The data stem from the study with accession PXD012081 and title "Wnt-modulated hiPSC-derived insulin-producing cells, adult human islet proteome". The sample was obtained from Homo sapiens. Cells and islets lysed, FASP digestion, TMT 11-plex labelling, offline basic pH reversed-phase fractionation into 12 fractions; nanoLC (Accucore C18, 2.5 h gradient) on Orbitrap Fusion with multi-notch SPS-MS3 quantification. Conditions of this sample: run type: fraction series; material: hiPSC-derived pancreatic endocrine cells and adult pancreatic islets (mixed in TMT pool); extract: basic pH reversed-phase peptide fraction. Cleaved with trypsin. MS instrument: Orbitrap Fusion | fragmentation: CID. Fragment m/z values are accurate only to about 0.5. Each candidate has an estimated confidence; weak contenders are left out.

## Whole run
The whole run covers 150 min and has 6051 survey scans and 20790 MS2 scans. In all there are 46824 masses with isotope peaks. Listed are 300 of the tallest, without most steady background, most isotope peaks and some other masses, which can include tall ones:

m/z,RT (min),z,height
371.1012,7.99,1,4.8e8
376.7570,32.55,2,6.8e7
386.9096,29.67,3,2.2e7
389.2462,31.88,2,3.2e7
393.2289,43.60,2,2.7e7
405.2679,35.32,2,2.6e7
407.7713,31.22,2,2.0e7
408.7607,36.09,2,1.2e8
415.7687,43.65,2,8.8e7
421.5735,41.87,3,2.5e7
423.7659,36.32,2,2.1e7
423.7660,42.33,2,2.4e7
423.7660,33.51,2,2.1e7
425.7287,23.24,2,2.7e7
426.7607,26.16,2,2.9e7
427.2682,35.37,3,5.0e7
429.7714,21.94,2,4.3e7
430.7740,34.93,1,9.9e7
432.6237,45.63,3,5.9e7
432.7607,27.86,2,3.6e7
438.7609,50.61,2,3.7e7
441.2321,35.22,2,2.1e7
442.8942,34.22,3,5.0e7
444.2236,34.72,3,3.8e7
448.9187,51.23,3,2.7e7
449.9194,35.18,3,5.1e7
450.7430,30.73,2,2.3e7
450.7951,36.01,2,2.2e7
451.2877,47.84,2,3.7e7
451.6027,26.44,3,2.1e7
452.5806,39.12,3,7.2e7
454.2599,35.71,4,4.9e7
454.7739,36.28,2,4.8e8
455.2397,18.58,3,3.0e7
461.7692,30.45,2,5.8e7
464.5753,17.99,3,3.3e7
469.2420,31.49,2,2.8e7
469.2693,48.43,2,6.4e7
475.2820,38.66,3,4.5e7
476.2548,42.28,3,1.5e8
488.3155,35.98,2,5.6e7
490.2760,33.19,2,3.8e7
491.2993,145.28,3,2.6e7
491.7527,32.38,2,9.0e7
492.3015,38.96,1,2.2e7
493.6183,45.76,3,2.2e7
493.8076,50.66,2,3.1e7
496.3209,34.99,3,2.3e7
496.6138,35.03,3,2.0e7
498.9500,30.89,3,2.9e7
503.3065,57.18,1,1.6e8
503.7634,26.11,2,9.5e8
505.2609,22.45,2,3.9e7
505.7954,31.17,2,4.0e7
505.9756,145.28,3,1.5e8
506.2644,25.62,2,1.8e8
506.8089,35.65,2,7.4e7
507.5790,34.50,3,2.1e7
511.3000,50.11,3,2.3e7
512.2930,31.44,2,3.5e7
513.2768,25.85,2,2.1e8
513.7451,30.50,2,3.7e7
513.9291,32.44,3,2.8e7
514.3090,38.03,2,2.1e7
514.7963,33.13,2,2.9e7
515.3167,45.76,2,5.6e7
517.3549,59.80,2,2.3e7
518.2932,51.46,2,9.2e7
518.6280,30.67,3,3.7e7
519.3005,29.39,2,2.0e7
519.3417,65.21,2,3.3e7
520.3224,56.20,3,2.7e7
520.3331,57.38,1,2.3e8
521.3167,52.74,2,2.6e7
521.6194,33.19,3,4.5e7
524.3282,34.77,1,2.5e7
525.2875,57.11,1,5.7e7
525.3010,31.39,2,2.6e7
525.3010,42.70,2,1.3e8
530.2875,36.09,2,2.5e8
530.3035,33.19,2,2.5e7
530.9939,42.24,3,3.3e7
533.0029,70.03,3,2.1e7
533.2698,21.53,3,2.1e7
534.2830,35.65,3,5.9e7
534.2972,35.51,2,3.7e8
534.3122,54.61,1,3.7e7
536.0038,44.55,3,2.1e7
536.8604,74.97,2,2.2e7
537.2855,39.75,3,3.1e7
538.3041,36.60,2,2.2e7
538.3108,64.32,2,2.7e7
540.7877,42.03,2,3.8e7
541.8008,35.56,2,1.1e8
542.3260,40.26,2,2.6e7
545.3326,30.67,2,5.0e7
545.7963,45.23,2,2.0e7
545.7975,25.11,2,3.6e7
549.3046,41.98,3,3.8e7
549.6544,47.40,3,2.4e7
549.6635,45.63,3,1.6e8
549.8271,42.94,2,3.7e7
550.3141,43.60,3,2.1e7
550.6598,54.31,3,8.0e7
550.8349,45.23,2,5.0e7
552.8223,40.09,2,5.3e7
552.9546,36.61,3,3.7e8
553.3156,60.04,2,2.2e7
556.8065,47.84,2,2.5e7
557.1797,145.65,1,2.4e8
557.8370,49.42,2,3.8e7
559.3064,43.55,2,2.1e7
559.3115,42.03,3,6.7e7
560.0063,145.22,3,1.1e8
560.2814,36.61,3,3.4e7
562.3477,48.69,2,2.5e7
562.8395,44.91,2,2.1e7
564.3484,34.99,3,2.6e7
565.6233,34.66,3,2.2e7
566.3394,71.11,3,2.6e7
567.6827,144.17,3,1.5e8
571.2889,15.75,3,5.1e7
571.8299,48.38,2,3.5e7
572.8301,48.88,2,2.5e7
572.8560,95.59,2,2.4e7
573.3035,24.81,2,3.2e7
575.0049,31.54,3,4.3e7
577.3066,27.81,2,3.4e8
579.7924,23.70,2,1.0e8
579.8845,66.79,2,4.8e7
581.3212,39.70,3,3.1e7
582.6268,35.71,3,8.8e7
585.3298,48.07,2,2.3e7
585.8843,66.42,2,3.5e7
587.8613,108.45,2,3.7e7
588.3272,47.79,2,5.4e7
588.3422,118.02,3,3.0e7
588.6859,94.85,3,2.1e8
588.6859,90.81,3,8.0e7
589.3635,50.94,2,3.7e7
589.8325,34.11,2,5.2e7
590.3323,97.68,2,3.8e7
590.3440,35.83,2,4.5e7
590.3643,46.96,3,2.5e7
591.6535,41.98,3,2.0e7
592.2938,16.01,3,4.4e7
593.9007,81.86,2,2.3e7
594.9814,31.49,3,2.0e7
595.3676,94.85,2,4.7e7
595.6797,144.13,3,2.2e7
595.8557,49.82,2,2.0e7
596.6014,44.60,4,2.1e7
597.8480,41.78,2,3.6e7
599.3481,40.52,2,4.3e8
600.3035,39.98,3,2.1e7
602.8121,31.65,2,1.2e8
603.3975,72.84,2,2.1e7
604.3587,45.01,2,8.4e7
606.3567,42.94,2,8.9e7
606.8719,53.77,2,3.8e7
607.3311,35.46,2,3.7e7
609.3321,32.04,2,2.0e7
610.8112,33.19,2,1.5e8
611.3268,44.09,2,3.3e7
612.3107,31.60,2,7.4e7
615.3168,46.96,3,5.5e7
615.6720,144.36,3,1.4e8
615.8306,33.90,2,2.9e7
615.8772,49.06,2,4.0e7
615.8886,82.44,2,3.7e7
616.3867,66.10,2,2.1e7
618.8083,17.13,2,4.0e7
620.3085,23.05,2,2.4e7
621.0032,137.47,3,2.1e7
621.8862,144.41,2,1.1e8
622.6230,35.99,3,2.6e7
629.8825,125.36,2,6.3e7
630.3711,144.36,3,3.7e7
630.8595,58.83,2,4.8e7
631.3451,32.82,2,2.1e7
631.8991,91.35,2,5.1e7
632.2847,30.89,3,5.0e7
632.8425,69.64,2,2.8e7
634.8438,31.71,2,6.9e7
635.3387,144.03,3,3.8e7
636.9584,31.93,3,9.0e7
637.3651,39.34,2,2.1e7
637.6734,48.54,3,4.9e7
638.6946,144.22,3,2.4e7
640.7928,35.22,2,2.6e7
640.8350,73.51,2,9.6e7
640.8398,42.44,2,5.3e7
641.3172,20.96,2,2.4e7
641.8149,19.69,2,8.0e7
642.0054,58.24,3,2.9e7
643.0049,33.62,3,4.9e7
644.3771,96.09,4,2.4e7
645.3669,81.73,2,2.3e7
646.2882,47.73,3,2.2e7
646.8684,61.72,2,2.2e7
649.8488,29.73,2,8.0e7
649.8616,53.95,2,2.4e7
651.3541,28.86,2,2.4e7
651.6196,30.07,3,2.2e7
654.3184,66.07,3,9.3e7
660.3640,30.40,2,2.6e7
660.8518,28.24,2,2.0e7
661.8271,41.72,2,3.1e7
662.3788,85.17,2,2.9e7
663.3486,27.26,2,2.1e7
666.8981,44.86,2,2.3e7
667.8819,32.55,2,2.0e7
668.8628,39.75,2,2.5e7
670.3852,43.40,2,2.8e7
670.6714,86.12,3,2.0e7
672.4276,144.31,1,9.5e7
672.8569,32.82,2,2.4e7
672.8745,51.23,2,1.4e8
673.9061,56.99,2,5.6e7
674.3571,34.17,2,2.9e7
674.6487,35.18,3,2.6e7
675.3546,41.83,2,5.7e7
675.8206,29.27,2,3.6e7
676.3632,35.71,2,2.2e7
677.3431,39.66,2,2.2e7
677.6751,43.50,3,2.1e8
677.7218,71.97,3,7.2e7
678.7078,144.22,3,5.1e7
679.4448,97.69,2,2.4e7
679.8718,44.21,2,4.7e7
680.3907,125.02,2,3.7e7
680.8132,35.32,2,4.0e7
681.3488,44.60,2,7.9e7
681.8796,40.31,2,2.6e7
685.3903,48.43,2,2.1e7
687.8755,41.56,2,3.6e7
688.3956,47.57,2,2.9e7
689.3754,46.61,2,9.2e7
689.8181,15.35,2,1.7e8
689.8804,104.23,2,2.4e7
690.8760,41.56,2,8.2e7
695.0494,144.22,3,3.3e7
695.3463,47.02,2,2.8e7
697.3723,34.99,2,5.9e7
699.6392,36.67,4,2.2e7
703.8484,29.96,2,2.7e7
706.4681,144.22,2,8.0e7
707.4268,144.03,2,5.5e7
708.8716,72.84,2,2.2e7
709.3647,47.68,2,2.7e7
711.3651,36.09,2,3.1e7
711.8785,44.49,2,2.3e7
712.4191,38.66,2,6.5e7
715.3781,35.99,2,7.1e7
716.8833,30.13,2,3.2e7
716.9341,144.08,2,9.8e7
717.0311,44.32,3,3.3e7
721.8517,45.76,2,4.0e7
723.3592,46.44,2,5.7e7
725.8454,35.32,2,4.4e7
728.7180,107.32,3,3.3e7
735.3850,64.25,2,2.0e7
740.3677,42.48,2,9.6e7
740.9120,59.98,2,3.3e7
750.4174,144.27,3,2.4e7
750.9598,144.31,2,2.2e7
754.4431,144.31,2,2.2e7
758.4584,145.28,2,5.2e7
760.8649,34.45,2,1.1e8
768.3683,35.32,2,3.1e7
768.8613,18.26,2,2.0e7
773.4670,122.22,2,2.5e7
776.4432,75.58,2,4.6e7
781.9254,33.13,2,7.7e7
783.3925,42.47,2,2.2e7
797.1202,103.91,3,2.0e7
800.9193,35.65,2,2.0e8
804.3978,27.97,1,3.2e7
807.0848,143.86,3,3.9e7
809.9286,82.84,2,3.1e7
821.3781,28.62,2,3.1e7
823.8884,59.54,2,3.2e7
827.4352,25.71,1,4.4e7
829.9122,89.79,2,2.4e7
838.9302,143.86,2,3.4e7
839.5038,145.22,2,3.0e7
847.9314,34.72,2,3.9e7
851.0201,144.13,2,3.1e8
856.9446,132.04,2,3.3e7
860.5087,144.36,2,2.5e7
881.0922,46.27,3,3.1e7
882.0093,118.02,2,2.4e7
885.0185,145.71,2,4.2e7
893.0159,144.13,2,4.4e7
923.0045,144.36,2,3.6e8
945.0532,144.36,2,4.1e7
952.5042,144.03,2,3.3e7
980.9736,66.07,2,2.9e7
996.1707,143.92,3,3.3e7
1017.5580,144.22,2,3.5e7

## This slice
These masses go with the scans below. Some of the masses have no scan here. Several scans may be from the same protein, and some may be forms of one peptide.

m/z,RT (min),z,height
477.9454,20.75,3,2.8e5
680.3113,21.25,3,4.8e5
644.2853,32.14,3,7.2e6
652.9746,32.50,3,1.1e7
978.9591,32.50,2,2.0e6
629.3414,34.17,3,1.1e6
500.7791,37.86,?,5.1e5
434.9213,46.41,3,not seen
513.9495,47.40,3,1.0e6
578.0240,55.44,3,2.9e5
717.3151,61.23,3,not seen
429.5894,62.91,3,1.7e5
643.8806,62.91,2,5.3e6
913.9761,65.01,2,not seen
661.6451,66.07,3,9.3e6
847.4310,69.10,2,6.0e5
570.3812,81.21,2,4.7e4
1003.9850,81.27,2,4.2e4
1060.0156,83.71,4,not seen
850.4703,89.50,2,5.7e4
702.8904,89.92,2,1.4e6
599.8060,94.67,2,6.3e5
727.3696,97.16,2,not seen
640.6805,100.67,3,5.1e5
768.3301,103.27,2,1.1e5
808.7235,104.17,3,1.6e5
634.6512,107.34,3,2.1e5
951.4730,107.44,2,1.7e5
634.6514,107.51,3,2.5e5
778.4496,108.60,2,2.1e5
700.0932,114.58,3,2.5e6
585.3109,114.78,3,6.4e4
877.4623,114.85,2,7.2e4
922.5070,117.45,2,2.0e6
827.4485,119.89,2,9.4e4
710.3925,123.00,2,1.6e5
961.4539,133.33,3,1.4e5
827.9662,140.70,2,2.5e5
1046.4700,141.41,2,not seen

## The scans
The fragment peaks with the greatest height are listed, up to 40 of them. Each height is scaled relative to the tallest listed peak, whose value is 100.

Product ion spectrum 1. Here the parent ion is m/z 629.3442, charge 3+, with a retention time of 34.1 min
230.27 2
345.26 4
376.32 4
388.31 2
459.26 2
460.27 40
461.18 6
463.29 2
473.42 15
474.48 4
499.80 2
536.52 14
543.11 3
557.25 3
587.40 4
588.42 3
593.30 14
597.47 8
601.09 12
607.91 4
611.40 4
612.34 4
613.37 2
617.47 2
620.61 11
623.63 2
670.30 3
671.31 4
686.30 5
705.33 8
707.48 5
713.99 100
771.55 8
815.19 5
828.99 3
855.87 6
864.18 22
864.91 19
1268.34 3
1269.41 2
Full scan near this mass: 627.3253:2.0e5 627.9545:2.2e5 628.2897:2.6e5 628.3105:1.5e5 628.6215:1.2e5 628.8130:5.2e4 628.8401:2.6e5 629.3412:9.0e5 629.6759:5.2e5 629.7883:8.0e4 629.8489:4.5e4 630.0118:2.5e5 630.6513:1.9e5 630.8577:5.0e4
ID: [+229.1629]-DDPEENSLQRPK[+229.1629]
Reliability: 0.90
Annotation: [(376.32, "y1"), (473.42, "y2"), (536.52, "y7++"), (601.09, "y8++"), (713.99, "y10++"), (771.55, "y11++"), (345.26, "b1"), (460.27, "b2"), (557.25, "b3"), (686.30, "b4"), (707.48, "b10++"), (611.40, "y3-H2O"), (499.80, "b7-H2O++"), (620.61, "b9-H2O++"), (461.18, "b2 M+1"), (474.48, "y2 M+1")]

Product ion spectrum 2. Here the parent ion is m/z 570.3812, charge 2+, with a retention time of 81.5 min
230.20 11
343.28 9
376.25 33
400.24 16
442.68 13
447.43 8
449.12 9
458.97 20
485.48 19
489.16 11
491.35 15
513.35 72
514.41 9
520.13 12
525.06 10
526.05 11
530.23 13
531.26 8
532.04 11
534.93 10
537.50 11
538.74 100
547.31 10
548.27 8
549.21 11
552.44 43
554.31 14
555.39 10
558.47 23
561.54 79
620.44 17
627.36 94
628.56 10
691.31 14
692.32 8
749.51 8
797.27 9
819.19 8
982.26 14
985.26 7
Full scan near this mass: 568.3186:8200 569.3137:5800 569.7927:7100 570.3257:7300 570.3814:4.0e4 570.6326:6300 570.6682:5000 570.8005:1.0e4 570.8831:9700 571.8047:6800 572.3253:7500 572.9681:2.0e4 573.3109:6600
ID: [+229.1629]-LGLPPGK[+229.1629]
Reliability: 0.95
Annotation: [(376.25, "y1"), (530.23, "y3"), (627.36, "y4"), (343.28, "b1"), (400.24, "b2"), (513.35, "b3"), (485.48, "a3"), (561.54, "precursor-H2O++"), (514.41, "b3 M+1"), (628.56, "y4 M+1")]

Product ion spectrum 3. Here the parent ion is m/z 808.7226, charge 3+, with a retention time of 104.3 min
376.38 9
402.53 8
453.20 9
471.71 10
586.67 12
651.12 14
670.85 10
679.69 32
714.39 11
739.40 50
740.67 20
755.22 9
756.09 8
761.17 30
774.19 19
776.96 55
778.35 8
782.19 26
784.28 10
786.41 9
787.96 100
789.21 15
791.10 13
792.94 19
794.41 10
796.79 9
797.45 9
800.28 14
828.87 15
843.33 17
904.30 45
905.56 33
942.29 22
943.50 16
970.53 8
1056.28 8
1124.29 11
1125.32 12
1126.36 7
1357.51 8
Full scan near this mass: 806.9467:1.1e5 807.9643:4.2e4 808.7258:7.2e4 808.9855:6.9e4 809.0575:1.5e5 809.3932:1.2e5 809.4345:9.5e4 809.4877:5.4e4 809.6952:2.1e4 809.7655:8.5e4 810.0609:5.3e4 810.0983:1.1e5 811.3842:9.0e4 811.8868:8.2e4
ID: [+229.1629]-GANLEEVNDEGYTPLM[+15.9949]EAAR
Reliability: 0.90
Annotation: [(904.30, "y8"), (1124.29, "y10"), (791.10, "y14++"), (714.39, "b5"), (843.33, "b6"), (942.29, "b7"), (1056.28, "b8"), (651.12, "b10++"), (1357.51, "b11"), (679.69, "b11++"), (761.17, "b12++"), (1125.32, "b19++"), (782.19, "y14-H2O++")]

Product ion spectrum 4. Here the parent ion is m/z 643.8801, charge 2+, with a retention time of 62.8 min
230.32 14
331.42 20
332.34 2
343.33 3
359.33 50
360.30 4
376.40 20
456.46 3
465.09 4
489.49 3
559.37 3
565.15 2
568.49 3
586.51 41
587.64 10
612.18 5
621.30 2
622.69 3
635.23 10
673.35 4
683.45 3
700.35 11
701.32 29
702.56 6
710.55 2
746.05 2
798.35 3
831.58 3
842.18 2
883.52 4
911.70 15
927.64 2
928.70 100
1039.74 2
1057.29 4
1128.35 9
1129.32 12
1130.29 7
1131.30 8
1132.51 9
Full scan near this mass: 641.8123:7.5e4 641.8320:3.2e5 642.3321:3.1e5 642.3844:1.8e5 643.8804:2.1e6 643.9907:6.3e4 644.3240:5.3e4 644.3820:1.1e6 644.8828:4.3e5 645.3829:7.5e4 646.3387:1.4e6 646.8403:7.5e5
ID: [+229.1629]-EPMNPIK[+229.1629]
Reliability: 0.99
Annotation: [(376.40, "y1"), (489.49, "y2"), (586.51, "y3"), (700.35, "y4"), (831.58, "y5"), (928.70, "y6"), (465.09, "y6++"), (359.33, "b1"), (456.46, "b2"), (701.32, "b4"), (798.35, "b5"), (568.49, "y3-H2O"), (331.42, "a1"), (559.37, "a3"), (883.52, "a6"), (911.70, "b6 or y6-NH3"), (635.23, "precursor-H2O++"), (360.30, "b1 M+1"), (587.64, "y3 M+1")]

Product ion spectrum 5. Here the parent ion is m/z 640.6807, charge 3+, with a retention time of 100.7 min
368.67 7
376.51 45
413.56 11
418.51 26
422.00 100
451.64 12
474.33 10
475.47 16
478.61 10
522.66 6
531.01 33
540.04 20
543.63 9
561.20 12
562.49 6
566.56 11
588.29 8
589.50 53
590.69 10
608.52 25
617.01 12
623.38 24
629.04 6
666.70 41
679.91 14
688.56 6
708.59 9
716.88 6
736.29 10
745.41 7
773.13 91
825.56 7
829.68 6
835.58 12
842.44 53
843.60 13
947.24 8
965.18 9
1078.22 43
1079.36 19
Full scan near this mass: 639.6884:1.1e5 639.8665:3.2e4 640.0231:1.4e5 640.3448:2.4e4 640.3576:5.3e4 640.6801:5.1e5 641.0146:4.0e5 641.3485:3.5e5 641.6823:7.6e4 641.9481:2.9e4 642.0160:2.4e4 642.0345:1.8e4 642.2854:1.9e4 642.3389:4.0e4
ID: [+229.1629]-DSQQFHLVPVHLDR
Reliability: 0.55
Annotation: [(368.67, "y6++"), (418.51, "y7++"), (617.01, "y10++"), (688.56, "b4"), (543.63, "y9++ or b7++"), (736.29, "y6 or y12-H2O++"), (835.58, "y7 or b5")]

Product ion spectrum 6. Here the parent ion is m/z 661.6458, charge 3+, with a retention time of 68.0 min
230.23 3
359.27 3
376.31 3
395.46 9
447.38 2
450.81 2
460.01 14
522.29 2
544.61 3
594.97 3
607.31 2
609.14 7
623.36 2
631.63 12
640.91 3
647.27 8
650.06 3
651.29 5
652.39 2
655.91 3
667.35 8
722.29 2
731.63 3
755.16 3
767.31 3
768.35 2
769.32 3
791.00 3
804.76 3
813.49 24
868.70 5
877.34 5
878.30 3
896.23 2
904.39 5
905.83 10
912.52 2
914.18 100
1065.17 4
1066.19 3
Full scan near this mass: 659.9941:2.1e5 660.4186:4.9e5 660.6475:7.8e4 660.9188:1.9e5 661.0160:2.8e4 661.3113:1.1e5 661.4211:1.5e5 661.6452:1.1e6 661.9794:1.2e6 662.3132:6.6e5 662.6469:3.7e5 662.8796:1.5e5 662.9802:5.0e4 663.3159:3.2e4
ID: [+229.1629]-EYEATLEEC[+57.0215]C[+57.0215]AK[+229.1629] with a sodium ion in place of a proton (+21.982 Da) (unlocalised)
Reliability: 0.40
Annotation: [(376.31, "y1"), (447.38, "y2"), (607.31, "y3"), (767.31, "y4"), (631.63, "y8++"), (731.63, "y10++"), (522.29, "b2"), (651.29, "b3"), (722.29, "b4"), (460.01, "b6-H2O++"), (655.91, "precursor-H2O+++"), (652.39, "b3 M+1"), (768.35, "y4 M+1")]

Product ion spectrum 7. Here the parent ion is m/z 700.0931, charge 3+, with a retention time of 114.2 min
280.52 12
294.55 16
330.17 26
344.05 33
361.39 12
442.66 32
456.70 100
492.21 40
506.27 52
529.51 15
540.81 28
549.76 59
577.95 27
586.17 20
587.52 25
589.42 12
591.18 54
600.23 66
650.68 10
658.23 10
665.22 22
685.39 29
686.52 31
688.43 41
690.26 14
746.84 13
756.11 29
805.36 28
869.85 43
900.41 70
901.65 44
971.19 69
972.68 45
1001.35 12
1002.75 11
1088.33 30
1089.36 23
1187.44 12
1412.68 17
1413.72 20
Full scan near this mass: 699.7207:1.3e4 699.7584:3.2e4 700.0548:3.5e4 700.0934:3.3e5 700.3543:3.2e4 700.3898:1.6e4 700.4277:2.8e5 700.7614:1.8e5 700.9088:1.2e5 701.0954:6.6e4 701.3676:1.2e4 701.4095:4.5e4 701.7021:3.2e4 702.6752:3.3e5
ID: [+229.1629]-K[+229.1629]VPQVSTPTLVEVSR
Reliability: 0.99
Annotation: [(361.39, "y3"), (589.42, "y5"), (900.41, "y8"), (1001.35, "y9"), (1088.33, "y10"), (1187.44, "y11"), (658.23, "y12++"), (1412.68, "y13"), (587.52, "b1"), (294.55, "b1++"), (686.52, "b2"), (344.05, "b2++"), (456.70, "b4++"), (506.27, "b5++"), (549.76, "b6++"), (600.23, "b7++"), (805.36, "b11++"), (869.85, "b12++"), (685.39, "y6-NH3"), (690.26, "b9-H2O++ or b9-NH3++"), (1089.36, "y10 M+1")]

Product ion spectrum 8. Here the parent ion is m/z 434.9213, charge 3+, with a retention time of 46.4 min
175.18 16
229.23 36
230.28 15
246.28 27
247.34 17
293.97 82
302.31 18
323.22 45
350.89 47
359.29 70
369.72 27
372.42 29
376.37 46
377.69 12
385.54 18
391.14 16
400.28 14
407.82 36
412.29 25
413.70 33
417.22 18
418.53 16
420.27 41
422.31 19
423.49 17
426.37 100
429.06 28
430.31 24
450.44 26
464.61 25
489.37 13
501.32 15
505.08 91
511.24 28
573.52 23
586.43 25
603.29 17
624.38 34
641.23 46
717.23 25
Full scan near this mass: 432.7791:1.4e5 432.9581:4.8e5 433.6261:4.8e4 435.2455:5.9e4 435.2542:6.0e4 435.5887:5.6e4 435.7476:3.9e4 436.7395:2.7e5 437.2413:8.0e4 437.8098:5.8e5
Against scan 4, the neutral mass is about 16.00 Da heavier. Shared peaks include scan 4's y1, y2 and y3. Shifted by that mass: scan 4's b4 to 717.23.
ID: [+229.1629]-EPM[+15.9949]NPIK[+229.1629]
Reliability: 0.99
Annotation: [(376.37, "y1"), (489.37, "y2"), (586.43, "y3"), (293.97, "y3++"), (350.89, "y4++"), (603.29, "b3"), (717.23, "b4"), (407.82, "b5++"), (359.29, "b1 or b4++"), (429.06, "precursor-H2O+++")]

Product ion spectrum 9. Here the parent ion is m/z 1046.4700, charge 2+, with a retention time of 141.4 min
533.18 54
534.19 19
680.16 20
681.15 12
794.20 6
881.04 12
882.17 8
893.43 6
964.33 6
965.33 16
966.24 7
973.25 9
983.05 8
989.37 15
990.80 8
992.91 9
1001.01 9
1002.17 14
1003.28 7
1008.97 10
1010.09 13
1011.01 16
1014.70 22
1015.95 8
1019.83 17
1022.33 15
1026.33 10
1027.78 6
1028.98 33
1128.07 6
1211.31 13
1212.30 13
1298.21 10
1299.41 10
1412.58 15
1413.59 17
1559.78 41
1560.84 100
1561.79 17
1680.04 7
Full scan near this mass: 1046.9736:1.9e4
ID: [+229.1629]-IAPQYYDMSNFPQC[+57.0215]E
Reliability: 0.70
Annotation: [(533.18, "y4"), (680.16, "y5"), (794.20, "y6"), (881.04, "y7"), (965.33, "b6"), (1211.31, "b8"), (1412.58, "b10"), (1559.78, "b11"), (534.19, "y4 M+1"), (966.24, "b6 M+1")]

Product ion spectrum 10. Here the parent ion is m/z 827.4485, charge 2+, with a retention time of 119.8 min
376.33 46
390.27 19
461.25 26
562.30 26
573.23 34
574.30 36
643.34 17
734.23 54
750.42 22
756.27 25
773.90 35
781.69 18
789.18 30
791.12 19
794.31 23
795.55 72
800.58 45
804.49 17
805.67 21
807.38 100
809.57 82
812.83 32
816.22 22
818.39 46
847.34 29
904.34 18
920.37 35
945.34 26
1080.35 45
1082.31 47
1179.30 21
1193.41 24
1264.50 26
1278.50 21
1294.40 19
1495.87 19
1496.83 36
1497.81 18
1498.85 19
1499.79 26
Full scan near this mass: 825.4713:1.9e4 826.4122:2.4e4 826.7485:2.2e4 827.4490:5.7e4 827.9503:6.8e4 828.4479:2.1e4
ID: [+229.1629]-C[+57.0215]ALC[+57.0215]IGGMSVK[+229.1629]
Reliability: 0.99
Annotation: [(376.33, "y1"), (562.30, "y3"), (750.42, "y5"), (807.38, "y6"), (920.37, "y7"), (1080.35, "y8"), (1193.41, "y9"), (1264.50, "y10"), (390.27, "b1"), (461.25, "b2"), (574.30, "b3"), (734.23, "b4"), (847.34, "b5"), (904.34, "b6"), (1179.30, "b9"), (1278.50, "b10"), (818.39, "precursor-H2O++")]

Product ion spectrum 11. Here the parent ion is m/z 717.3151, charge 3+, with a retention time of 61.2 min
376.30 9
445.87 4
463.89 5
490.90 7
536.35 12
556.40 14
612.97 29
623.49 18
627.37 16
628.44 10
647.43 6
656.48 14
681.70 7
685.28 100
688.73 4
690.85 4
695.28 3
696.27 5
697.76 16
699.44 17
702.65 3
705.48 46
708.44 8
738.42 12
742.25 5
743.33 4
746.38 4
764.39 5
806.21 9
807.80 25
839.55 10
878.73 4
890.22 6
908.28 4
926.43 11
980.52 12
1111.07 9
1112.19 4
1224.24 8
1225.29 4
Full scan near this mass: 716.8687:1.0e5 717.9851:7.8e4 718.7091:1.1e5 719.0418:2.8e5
ID: [+229.1629]-C[+57.0215]EC[+57.0215]GEDMLSTDSC[+57.0215]K[+229.1629]
Reliability: 0.99
Annotation: [(376.30, "y1"), (536.35, "y2"), (623.49, "y3"), (738.42, "y4"), (839.55, "y5"), (926.43, "y6"), (463.89, "y6++"), (980.52, "b6"), (556.40, "b7++"), (612.97, "b8++"), (656.48, "b9++"), (764.39, "b11++"), (647.43, "b9-H2O++"), (697.76, "b10-H2O++")]

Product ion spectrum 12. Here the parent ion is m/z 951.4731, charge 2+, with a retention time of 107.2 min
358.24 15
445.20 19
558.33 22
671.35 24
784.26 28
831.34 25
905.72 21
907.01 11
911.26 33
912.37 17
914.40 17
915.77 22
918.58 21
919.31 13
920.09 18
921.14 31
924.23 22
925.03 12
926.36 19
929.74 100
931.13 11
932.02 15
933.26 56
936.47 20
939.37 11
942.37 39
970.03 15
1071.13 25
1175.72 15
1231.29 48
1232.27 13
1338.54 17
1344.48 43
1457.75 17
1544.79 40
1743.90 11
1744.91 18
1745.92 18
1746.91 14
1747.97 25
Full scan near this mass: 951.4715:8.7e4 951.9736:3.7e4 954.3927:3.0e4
ID: [+229.1629]-QSLLC[+57.0215]TWGYSSNTR
Reliability: 0.99
Annotation: [(784.26, "y7"), (1231.29, "y10"), (1344.48, "y11"), (1457.75, "y12"), (1544.79, "y13"), (358.24, "b1"), (445.20, "b2"), (558.33, "b3"), (671.35, "b4"), (831.34, "b5"), (1175.72, "b8"), (1338.54, "b9"), (914.40, "b6-H2O"), (942.37, "precursor-H2O++"), (1232.27, "y10 M+1")]

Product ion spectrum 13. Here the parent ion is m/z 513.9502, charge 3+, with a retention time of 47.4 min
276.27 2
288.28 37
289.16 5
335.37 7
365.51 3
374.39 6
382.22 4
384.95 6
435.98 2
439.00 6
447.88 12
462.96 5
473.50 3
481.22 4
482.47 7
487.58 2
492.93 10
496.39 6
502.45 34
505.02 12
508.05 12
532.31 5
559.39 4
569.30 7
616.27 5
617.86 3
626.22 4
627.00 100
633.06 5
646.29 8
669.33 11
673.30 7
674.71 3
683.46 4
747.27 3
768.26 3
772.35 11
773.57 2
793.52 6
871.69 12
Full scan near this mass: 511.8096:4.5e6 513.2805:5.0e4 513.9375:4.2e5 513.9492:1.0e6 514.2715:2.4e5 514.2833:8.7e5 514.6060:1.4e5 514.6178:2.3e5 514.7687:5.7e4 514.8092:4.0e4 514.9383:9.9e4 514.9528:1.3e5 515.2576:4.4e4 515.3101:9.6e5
ID: [+229.1629]-AVSEGVVHEDLR
Reliability: 0.99
Annotation: [(288.28, "y2"), (532.31, "y4"), (669.33, "y5"), (768.26, "y6"), (384.95, "y6++"), (462.96, "y8++"), (616.27, "b4"), (673.30, "b5"), (772.35, "b6"), (871.69, "b7"), (505.02, "b8++"), (569.30, "b9++"), (627.00, "b10++"), (683.46, "b11++"), (382.22, "b2-H2O"), (508.05, "precursor-H2O+++")]

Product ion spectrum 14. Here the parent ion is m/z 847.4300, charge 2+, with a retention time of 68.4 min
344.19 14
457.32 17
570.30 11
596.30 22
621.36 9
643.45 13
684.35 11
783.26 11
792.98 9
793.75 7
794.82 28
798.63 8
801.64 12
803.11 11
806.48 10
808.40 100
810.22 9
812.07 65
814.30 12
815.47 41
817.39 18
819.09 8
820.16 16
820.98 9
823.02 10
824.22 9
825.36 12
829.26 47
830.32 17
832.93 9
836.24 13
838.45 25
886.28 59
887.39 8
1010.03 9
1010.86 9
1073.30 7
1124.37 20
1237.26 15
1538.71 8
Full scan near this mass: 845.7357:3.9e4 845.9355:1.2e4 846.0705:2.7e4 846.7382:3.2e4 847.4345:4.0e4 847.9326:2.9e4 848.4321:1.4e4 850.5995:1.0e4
ID: [+229.1629]-NIINSDGGPYVC[+57.0215]R
Reliability: 0.90
Annotation: [(808.40, "y7"), (1124.37, "y10"), (1237.26, "y11"), (344.19, "b1"), (457.32, "b2"), (570.30, "b3"), (684.35, "b4"), (886.28, "b6"), (838.45, "precursor-H2O++"), (887.39, "b6 M+1")]

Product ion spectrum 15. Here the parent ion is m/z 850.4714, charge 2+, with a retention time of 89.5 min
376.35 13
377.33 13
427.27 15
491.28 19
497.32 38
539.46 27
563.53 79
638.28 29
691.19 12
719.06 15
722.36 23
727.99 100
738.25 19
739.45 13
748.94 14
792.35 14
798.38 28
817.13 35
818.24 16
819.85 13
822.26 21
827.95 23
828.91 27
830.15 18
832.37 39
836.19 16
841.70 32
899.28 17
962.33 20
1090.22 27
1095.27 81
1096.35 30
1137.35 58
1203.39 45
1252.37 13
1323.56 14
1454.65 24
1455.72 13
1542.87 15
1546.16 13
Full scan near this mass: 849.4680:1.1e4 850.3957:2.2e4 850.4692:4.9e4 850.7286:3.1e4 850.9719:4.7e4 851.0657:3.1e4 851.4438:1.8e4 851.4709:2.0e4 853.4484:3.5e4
ID: [+229.1629]-FADQTAVQLPPQR
Reliability: 0.99
Annotation: [(497.32, "y4"), (738.25, "y6"), (1137.35, "y10"), (1252.37, "y11"), (1323.56, "y12"), (691.19, "b4"), (792.35, "b5"), (962.33, "b7"), (1090.22, "b8"), (1203.39, "b9"), (841.70, "precursor-H2O++")]

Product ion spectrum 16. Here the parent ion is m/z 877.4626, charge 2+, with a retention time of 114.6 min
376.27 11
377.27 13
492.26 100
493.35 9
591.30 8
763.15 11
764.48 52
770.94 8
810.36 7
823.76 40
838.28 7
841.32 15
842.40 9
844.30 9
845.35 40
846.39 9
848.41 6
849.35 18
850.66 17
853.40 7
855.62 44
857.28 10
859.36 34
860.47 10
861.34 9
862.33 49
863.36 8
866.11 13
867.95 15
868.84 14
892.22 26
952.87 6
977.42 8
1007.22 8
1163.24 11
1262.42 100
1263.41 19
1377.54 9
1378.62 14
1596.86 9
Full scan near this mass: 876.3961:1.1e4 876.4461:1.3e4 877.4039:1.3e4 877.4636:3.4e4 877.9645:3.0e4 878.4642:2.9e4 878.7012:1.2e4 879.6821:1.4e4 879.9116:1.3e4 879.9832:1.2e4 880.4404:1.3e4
ID: [+229.1629]-FN[+0.9840]VWDTAGQEK[+229.1629]
Reliability: 0.99
Annotation: [(376.27, "y1"), (862.33, "y6"), (977.42, "y7"), (1163.24, "y8"), (1262.42, "y9"), (1377.54, "y10"), (377.27, "b1"), (492.26, "b2"), (591.30, "b3"), (892.22, "b5"), (1378.62, "b10"), (844.30, "y6-H2O"), (845.35, "y6-NH3"), (493.35, "b2 M+1"), (846.39, "y6-NH3 M+1"), (863.36, "y6 M+1"), (1263.41, "y9 M+1")]

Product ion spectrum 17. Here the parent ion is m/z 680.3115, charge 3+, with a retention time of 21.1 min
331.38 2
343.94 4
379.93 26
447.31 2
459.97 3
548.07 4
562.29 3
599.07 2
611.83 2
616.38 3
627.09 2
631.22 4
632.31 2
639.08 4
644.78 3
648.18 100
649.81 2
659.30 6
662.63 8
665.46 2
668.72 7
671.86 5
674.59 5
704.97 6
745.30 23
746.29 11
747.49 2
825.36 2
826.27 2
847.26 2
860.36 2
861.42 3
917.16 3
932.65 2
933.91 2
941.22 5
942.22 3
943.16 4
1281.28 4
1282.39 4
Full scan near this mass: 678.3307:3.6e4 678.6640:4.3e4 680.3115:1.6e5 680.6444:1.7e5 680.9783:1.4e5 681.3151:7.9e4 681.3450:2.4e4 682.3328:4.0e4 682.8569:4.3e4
ID: [+229.1629]-AREGDC[+57.0215]GFGDGGPSGASGR
Reliability: 0.99
Annotation: [(631.22, "y7"), (745.30, "y9"), (860.36, "y10"), (917.16, "y11"), (1281.28, "y14"), (379.93, "b5++"), (648.18, "b10++"), (704.97, "b12++"), (825.36, "b15++"), (632.31, "y7 M+1"), (746.29, "y9 M+1"), (1282.39, "y14 M+1")]

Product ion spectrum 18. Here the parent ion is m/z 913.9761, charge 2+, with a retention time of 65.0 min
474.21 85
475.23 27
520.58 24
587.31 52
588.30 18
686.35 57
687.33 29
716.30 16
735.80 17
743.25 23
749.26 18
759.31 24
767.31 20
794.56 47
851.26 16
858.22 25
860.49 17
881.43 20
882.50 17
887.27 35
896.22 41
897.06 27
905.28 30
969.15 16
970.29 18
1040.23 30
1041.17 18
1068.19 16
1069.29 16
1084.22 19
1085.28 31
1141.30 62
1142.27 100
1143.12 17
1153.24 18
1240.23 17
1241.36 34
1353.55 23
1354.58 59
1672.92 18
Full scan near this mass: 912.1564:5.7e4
ID: [+229.1629]-EDLVGPEVGASPQSGR
Reliability: 0.90
Annotation: [(759.31, "y8"), (858.22, "y9"), (1084.22, "y11"), (1141.30, "y12"), (1353.55, "y14"), (474.21, "b2"), (587.31, "b3"), (686.35, "b4"), (743.25, "b5"), (1068.19, "b8"), (970.29, "y10-NH3"), (969.15, "b7 or y10-H2O"), (475.23, "b2 M+1"), (588.30, "b3 M+1"), (687.33, "b4 M+1")]

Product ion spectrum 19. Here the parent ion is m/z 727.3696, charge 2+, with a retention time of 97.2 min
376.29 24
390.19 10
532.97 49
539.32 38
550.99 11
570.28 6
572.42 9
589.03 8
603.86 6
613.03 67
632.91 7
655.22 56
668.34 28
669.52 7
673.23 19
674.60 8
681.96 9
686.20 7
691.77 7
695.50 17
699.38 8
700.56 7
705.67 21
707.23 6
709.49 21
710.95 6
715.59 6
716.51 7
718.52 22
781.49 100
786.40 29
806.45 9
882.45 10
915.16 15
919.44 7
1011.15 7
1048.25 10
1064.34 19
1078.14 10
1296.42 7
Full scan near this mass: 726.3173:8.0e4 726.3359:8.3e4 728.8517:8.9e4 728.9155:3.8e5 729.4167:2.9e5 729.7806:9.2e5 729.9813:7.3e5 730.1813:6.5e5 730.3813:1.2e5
ID: [+229.1629]-NVESFLEAC[+57.0215]R
Reliability: 0.90
Annotation: [(882.45, "y7"), (572.42, "b3"), (806.45, "b5"), (919.44, "b6"), (718.52, "precursor-H2O++")]

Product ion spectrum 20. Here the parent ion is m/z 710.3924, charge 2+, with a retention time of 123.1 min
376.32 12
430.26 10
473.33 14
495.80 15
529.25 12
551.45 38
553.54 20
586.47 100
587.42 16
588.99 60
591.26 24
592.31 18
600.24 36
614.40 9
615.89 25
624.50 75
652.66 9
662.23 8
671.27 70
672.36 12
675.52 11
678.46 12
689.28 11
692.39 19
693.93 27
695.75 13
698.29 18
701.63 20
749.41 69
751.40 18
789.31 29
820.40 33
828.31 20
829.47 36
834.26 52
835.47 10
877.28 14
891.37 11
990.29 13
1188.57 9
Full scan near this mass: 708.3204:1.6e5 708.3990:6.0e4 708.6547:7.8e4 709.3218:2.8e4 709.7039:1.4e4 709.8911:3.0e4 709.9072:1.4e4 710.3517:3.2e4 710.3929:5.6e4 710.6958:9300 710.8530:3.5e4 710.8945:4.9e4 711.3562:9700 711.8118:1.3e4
ID: [+42.0106]-M[+15.9949]EPLAAYPLK[+229.1629]
Reliability: 0.99
Annotation: [(376.32, "y1"), (586.47, "y3"), (749.41, "y4"), (820.40, "y5"), (891.37, "y6"), (551.45, "y8++"), (615.89, "y9++"), (529.25, "b4"), (600.24, "b5"), (671.27, "b6"), (834.26, "b7"), (701.63, "precursor-H2O++"), (587.42, "y3 M+1"), (672.36, "b6 M+1")]

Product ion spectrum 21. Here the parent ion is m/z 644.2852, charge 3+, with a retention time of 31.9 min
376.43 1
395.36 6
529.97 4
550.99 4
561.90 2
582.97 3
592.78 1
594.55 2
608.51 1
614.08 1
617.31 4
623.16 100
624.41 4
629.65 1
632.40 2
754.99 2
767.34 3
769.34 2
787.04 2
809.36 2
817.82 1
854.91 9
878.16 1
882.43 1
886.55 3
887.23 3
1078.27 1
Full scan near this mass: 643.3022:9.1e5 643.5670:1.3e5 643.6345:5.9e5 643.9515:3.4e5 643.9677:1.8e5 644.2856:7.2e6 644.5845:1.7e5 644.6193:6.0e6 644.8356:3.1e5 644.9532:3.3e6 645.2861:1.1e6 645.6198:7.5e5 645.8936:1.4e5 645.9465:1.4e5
ID: [+229.1629]-ETYGEM[+15.9949]ADC[+57.0215]C[+57.0215]AK[+229.1629] and a sodium ion in place of a proton (+21.982 Da), position not fixed by the fragments
Reliability: 0.25
Annotation: [(767.34, "y4"), (561.90, "y7++"), (623.16, "b3"), (809.36, "b5"), (582.97, "b8++"), (887.23, "y5-NH3"), (617.31, "y8-H2O++")]

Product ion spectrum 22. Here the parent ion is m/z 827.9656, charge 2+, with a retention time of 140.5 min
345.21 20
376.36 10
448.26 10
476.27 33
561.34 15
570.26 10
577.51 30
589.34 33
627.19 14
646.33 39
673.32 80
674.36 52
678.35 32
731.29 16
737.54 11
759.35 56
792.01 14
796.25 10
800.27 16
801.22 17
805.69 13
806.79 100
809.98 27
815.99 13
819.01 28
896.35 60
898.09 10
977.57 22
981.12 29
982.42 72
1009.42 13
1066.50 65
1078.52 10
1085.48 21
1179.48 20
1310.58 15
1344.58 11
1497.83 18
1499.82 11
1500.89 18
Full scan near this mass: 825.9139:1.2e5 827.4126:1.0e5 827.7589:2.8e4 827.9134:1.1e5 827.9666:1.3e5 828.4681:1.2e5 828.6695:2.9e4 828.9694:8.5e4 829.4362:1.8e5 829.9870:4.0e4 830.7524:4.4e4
ID: [+229.1629]-DMIGIAFTGSGK[+229.1629]
Reliability: 0.99
Annotation: [(376.36, "y1"), (577.51, "y4"), (678.35, "y5"), (896.35, "y7"), (1009.42, "y8"), (1066.50, "y9"), (1179.48, "y10"), (1310.58, "y11"), (345.21, "b1"), (476.27, "b2"), (589.34, "b3"), (646.33, "b4"), (759.35, "b5"), (977.57, "b7"), (1078.52, "b8"), (448.26, "a2"), (561.34, "a3"), (731.29, "a5"), (819.01, "precursor-H2O++")]

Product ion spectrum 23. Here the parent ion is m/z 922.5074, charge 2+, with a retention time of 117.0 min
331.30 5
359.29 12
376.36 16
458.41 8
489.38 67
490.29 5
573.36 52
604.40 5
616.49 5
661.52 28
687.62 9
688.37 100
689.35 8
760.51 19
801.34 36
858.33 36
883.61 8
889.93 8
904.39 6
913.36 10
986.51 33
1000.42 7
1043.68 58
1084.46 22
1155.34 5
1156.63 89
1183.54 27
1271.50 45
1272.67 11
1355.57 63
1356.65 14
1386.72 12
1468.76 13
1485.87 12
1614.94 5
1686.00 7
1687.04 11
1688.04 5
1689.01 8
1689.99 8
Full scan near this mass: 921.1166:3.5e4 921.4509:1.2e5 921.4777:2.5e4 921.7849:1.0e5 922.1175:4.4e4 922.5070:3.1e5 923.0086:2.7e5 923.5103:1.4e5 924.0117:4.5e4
ID: [+229.1629]-EVDDLGPEVGDIK[+229.1629]
Reliability: 0.99
Annotation: [(376.36, "y1"), (489.38, "y2"), (604.40, "y3"), (661.52, "y4"), (760.51, "y5"), (986.51, "y7"), (1043.68, "y8"), (1156.63, "y9"), (1271.50, "y10"), (1386.72, "y11"), (1485.87, "y12"), (359.29, "b1"), (458.41, "b2"), (573.36, "b3"), (688.37, "b4"), (801.34, "b5"), (858.33, "b6"), (1084.46, "b8"), (1183.54, "b9"), (1355.57, "b11"), (1468.76, "b12"), (331.30, "a1"), (913.36, "precursor-H2O++"), (490.29, "y2 M+1"), (689.35, "b4 M+1"), (1272.67, "y10 M+1"), (1356.65, "b11 M+1")]

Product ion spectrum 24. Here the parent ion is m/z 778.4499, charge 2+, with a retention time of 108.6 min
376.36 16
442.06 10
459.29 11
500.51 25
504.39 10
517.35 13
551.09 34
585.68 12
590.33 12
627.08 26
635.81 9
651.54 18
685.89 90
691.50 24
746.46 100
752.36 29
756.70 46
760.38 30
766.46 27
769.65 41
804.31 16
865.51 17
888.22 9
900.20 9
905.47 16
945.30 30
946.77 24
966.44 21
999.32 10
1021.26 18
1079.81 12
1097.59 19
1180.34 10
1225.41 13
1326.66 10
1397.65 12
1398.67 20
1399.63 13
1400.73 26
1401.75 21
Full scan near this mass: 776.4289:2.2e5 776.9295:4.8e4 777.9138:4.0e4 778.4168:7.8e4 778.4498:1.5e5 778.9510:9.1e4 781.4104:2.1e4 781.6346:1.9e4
ID: [+229.1629]-TQMTLTFQK[+229.1629]
Reliability: 0.99
Annotation: [(376.36, "y1"), (504.39, "y2"), (651.54, "y3"), (752.36, "y4"), (865.51, "y5"), (966.44, "y6"), (1097.59, "y7"), (1225.41, "y8"), (459.29, "b2"), (590.33, "b3"), (691.50, "b4"), (804.31, "b5"), (905.47, "b6"), (442.06, "b2-NH3"), (769.65, "precursor-H2O++")]

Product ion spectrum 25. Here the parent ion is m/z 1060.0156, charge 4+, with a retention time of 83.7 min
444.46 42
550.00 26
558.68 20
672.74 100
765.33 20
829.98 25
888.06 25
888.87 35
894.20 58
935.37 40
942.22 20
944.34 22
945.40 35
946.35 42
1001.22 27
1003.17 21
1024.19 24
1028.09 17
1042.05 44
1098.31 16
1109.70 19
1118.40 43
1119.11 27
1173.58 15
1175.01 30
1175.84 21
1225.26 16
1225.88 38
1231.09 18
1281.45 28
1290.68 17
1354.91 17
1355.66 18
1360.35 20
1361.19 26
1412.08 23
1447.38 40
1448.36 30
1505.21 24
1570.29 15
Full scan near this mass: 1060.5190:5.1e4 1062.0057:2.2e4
ID: [+229.1629]-NK[+229.1629]ADN[+0.9840]NIDANEETLETDDTTIC[+57.0215]SDRPPENEK[+229.1629]
Reliability: 0.15
Lower-ranked matches: [+229.1629]-NK[+229.1629]ADNNIDAN[+0.9840]EETLETDDTTIC[+57.0215]SDRPPENEK[+229.1629], 0.10; [+229.1629]-NK[+229.1629]ADNN[+0.9840]IDANEETLETDDTTIC[+57.0215]SDRPPENEK[+229.1629], 0.10; [+229.1629]-NK[+229.1629]ADNNIDANEETLETDDTTIC[+57.0215]SDRPPENEK[+229.1629] as its M+1 isotope, 0.10
Annotation, taking the likeliest candidate: [(946.35, "y14++"), (1118.40, "y17++"), (1175.01, "y18++"), (1225.88, "y19++"), (1354.91, "y21++"), (1412.08, "y22++"), (1447.38, "y23++"), (444.46, "b4++"), (558.68, "b6++"), (672.74, "b8++"), (765.33, "b10++"), (829.98, "b11++"), (945.40, "b13++"), (1570.29, "b24++"), (1109.70, "y17-H2O++"), (550.00, "y7++ or b6-H2O++")]

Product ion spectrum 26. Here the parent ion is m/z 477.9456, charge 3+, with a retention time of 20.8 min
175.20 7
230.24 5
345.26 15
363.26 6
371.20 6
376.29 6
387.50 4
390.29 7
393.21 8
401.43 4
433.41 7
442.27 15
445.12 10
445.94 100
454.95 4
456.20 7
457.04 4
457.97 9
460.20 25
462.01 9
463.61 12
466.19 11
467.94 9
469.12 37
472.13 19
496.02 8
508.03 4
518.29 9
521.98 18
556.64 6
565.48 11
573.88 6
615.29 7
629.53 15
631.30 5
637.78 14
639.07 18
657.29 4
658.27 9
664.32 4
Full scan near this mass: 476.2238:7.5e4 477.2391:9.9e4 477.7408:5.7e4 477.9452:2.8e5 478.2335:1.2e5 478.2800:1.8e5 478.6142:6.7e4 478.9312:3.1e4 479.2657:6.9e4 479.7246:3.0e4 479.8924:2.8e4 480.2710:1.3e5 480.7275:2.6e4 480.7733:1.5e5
ID: [+229.1629]-RLQSSLQSQR
Reliability: 0.98
Annotation: [(175.20, "y1"), (390.29, "y3"), (518.29, "y4"), (631.30, "y5"), (401.43, "b5++"), (457.97, "b6++"), (521.98, "b7++"), (565.48, "b8++"), (629.53, "b9++"), (472.13, "precursor-H2O+++")]

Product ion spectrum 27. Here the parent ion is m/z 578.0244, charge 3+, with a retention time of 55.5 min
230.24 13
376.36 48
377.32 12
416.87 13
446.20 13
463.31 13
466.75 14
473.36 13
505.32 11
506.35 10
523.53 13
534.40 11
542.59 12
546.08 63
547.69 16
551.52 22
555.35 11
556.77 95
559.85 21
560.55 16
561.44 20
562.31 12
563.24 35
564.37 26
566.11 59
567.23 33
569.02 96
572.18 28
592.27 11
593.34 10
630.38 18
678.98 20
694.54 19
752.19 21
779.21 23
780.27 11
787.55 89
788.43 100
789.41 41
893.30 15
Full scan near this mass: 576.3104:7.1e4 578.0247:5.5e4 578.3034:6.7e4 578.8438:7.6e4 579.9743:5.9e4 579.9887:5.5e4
ID: [+229.1629]-DENVNVVK[+229.1629]K[+229.1629]
Reliability: 0.99
Annotation: [(376.36, "y1"), (416.87, "y3++"), (466.75, "y4++"), (523.53, "y5++"), (630.38, "y7++"), (694.54, "y8++"), (678.98, "b8++"), (446.20, "a2"), (572.18, "precursor-H2O+++"), (377.32, "y1 M+1")]

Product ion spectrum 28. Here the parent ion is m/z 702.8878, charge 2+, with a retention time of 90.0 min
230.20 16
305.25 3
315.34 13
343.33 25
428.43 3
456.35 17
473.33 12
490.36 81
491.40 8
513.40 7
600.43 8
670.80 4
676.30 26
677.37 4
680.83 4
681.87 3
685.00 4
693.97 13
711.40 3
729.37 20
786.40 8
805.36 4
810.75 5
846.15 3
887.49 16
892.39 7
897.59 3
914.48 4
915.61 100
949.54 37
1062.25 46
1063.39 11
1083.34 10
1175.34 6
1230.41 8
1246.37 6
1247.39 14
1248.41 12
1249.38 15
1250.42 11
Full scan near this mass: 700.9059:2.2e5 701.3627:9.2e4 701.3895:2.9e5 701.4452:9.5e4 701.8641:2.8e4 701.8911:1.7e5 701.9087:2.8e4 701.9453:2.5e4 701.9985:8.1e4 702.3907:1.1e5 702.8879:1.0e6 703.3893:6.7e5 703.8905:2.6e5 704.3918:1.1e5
ID: [+229.1629]-ILGSEGEPAFR
Reliability: 0.99
Annotation: [(490.36, "y4"), (676.30, "y6"), (805.36, "y7"), (892.39, "y8"), (949.54, "y9"), (1062.25, "y10"), (343.33, "b1"), (456.35, "b2"), (513.40, "b3"), (600.43, "b4"), (729.37, "b5"), (786.40, "b6"), (915.61, "b7"), (1083.34, "b9"), (1230.41, "b10"), (305.25, "y2-NH3"), (473.33, "y4-NH3"), (711.40, "b5-H2O"), (897.59, "b7-H2O"), (315.34, "a1"), (428.43, "a2"), (887.49, "a7"), (693.97, "precursor-H2O++"), (491.40, "y4 M+1"), (677.37, "y6 M+1"), (1063.39, "y10 M+1")]

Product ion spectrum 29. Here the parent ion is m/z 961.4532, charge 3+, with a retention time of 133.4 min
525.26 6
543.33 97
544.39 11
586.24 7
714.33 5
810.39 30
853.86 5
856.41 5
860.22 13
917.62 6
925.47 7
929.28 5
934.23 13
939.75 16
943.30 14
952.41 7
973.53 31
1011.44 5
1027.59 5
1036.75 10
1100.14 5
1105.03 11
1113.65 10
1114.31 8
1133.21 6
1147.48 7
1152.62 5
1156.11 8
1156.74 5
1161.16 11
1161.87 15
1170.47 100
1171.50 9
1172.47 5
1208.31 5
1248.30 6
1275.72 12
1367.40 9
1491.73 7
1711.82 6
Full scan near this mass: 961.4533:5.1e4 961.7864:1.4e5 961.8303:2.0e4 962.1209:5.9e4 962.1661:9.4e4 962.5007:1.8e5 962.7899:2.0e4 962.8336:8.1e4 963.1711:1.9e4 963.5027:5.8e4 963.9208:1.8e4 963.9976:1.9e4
ID: [+229.1629]-WSGQTAIC[+57.0215]DN[+0.9840]GAGYC[+57.0215]SNPGIPIGTR
Reliability: 0.80
Annotation: [(543.33, "y5"), (810.39, "y8"), (1011.44, "y10"), (586.24, "y11++"), (860.22, "b6"), (973.53, "b7"), (1491.73, "b12"), (1711.82, "b14"), (856.41, "b14++"), (1036.75, "b17++"), (1113.65, "b19++"), (1170.47, "b20++"), (1275.72, "b22++"), (525.26, "y5-H2O"), (1105.03, "b19-H2O++"), (1161.87, "y22++ or b20-H2O++"), (544.39, "y5 M+1")]

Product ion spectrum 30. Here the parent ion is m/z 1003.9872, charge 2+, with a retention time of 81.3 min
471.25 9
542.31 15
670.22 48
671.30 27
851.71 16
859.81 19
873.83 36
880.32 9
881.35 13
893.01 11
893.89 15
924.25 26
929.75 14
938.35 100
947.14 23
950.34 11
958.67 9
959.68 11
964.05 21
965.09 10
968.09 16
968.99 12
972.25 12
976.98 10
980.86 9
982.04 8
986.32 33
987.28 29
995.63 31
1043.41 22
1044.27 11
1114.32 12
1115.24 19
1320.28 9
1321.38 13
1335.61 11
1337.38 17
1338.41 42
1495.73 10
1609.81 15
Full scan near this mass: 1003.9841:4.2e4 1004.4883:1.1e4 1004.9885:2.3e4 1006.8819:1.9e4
ID: [+229.1629]-GIAAQPLYAGYC[+57.0215]NHEN
Reliability: 0.99
Annotation: [(893.01, "y7"), (964.05, "y8"), (1337.38, "y11"), (471.25, "b3"), (542.31, "b4"), (670.22, "b5"), (880.32, "b7"), (1043.41, "b8"), (1114.32, "b9"), (873.83, "b14++"), (938.35, "b15++"), (947.14, "y8-NH3"), (1320.28, "y11-NH3"), (995.63, "precursor-NH3++"), (671.30, "b5 M+1"), (965.09, "y8 M+1"), (1044.27, "b8 M+1")]

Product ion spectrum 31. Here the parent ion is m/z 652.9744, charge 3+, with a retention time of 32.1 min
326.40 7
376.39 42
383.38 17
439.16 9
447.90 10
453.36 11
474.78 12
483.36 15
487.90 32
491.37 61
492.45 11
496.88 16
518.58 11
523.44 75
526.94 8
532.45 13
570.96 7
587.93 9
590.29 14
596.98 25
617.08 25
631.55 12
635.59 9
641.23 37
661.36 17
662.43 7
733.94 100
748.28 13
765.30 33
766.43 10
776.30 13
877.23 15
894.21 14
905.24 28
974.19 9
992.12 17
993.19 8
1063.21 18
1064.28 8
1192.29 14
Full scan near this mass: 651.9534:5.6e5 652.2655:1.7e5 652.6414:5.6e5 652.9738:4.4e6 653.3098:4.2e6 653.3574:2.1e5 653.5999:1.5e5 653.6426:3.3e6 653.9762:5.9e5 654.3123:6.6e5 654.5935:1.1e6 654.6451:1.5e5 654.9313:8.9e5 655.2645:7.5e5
ID: [+229.1629]-TC[+57.0215]VADESAENC[+57.0215]DK[+229.1629]
Reliability: 0.99
Annotation: [(376.39, "y1"), (491.37, "y2"), (326.40, "y3++"), (765.30, "y4"), (383.38, "y4++"), (894.21, "y5"), (447.90, "y5++"), (483.36, "y6++"), (526.94, "y7++"), (590.29, "b3"), (661.36, "b4"), (776.30, "b5"), (905.24, "b6"), (453.36, "b6++"), (496.88, "b7++"), (532.45, "b8++"), (1192.29, "b9"), (596.98, "b9++"), (877.23, "y5-NH3"), (487.90, "b7-H2O++"), (523.44, "b8-H2O++"), (587.93, "b9-H2O++"), (733.94, "y11++ or b11++"), (748.28, "y4-NH3 or a5"), (492.45, "y2 M+1"), (662.43, "b4 M+1"), (766.43, "y4 M+1")]

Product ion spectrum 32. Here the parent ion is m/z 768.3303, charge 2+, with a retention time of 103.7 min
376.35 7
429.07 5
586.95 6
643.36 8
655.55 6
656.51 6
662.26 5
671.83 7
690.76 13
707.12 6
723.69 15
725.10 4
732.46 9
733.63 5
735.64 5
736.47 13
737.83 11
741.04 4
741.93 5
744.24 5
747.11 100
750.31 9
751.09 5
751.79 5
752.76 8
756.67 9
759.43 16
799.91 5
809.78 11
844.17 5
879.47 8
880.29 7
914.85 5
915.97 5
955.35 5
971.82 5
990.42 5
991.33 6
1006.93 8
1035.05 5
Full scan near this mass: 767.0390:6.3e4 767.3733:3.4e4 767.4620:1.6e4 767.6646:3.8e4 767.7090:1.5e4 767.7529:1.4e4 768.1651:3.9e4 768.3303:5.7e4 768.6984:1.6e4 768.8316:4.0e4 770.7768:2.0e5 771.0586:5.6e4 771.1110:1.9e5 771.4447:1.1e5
ID: unassigned

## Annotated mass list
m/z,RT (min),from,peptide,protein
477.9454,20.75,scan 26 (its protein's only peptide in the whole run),[+229.1629]-RLQSSLQSQR,BRD1 (rests on one peptide)
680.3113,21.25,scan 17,[+229.1629]-AREGDC[+57.0215]GFGDGGPSGASGR,CPD
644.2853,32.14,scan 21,"[+229.1629]-ETYGEM[+15.9949]ADC[+57.0215]C[+57.0215]AK[+229.1629] and a sodium ion in place of a proton (+21.982 Da), position not fixed by the fragments (only a guess)","ALB, if the peptide is right"
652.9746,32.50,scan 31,[+229.1629]-TC[+57.0215]VADESAENC[+57.0215]DK[+229.1629],ALB
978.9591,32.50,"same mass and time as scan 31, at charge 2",[+229.1629]-TC[+57.0215]VADESAENC[+57.0215]DK[+229.1629],ALB
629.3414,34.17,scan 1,[+229.1629]-DDPEENSLQRPK[+229.1629],AFDN
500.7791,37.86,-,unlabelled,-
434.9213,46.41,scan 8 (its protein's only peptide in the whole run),[+229.1629]-EPM[+15.9949]NPIK[+229.1629],PPA2 (rests on one peptide)
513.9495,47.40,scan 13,[+229.1629]-AVSEGVVHEDLR,NOP56
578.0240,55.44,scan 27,[+229.1629]-DENVNVVK[+229.1629]K[+229.1629],SYMPK
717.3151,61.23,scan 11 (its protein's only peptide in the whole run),[+229.1629]-C[+57.0215]EC[+57.0215]GEDMLSTDSC[+57.0215]K[+229.1629],ITGB6 (rests on one peptide)
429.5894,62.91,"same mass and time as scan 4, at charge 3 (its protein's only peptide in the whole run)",[+229.1629]-EPMNPIK[+229.1629],PPA2 (rests on one peptide)
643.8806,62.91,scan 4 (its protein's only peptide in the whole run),[+229.1629]-EPMNPIK[+229.1629],PPA2 (rests on one peptide)
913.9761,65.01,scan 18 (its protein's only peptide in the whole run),[+229.1629]-EDLVGPEVGASPQSGR,RALGPS2 (rests on one peptide)
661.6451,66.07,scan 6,"[+229.1629]-EYEATLEEC[+57.0215]C[+57.0215]AK[+229.1629] plus a sodium ion in place of a proton (+21.982 Da), site not determined (only a guess)","ALB of Bos taurus, a contaminant, if the peptide is right"
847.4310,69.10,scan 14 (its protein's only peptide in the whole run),[+229.1629]-NIINSDGGPYVC[+57.0215]R,NCAM2 (rests on one peptide)
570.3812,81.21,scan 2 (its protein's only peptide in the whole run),[+229.1629]-LGLPPGK[+229.1629],HAUS5 (or a close relative) (rests on one peptide)
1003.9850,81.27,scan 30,[+229.1629]-GIAAQPLYAGYC[+57.0215]NHEN,HEXB
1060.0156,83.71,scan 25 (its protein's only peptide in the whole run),[+229.1629]-NK[+229.1629]ADN[+0.9840]NIDANEETLETDDTTIC[+57.0215]SDRPPENEK[+229.1629] (only a guess),"ATF7IP, if the peptide is right (rests on one peptide)"
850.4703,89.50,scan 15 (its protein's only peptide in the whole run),[+229.1629]-FADQTAVQLPPQR,GSTCD (rests on one peptide)
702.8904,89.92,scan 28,[+229.1629]-ILGSEGEPAFR,GPX8
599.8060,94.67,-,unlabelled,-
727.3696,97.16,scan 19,[+229.1629]-NVESFLEAC[+57.0215]R,LRCH4
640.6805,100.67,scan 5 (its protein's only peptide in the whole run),[+229.1629]-DSQQFHLVPVHLDR (uncertain),"RNASE7, if the peptide is right (rests on one peptide)"
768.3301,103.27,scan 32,unlabelled,-
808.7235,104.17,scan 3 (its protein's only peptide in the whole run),[+229.1629]-GANLEEVNDEGYTPLM[+15.9949]EAAR,ANKHD1 (rests on one peptide)
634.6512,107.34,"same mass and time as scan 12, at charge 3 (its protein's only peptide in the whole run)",[+229.1629]-QSLLC[+57.0215]TWGYSSNTR,FBXO7 (rests on one peptide)
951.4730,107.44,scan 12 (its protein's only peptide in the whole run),[+229.1629]-QSLLC[+57.0215]TWGYSSNTR,FBXO7 (rests on one peptide)
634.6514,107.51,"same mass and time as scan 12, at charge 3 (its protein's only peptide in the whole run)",[+229.1629]-QSLLC[+57.0215]TWGYSSNTR,FBXO7 (rests on one peptide)
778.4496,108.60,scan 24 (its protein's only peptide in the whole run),[+229.1629]-TQMTLTFQK[+229.1629],TFB1M (rests on one peptide)
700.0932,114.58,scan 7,[+229.1629]-K[+229.1629]VPQVSTPTLVEVSR,"ALB of Bos taurus, a contaminant"
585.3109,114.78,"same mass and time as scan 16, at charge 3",[+229.1629]-FN[+0.9840]VWDTAGQEK[+229.1629],RAN
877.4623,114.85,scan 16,[+229.1629]-FN[+0.9840]VWDTAGQEK[+229.1629],RAN
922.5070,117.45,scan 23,[+229.1629]-EVDDLGPEVGDIK[+229.1629],DHX15
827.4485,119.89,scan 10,[+229.1629]-C[+57.0215]ALC[+57.0215]IGGMSVK[+229.1629],DDX41
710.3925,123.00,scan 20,[+42.0106]-M[+15.9949]EPLAAYPLK[+229.1629],GPX8
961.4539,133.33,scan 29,[+229.1629]-WSGQTAIC[+57.0215]DN[+0.9840]GAGYC[+57.0215]SNPGIPIGTR (uncertain),"CFB, if the peptide is right"
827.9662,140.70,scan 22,[+229.1629]-DMIGIAFTGSGK[+229.1629],DDX41
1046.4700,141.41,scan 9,[+229.1629]-IAPQYYDMSNFPQC[+57.0215]E (uncertain),"DHX15, if the peptide is right"

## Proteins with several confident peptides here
- Scans 10 and 22: 2 peptides of Probable ATP-dependent RNA helicase DDX41 (DDX41, Q9UJV9). These scans cover residues 220-231 and 294-304 of its 622 residues.
- Scans 20 and 28: 2 peptides of Probable glutathione peroxidase 8 (GPX8, Q8TED1). These scans cover residues 1-10 and 142-152 of its 209 residues.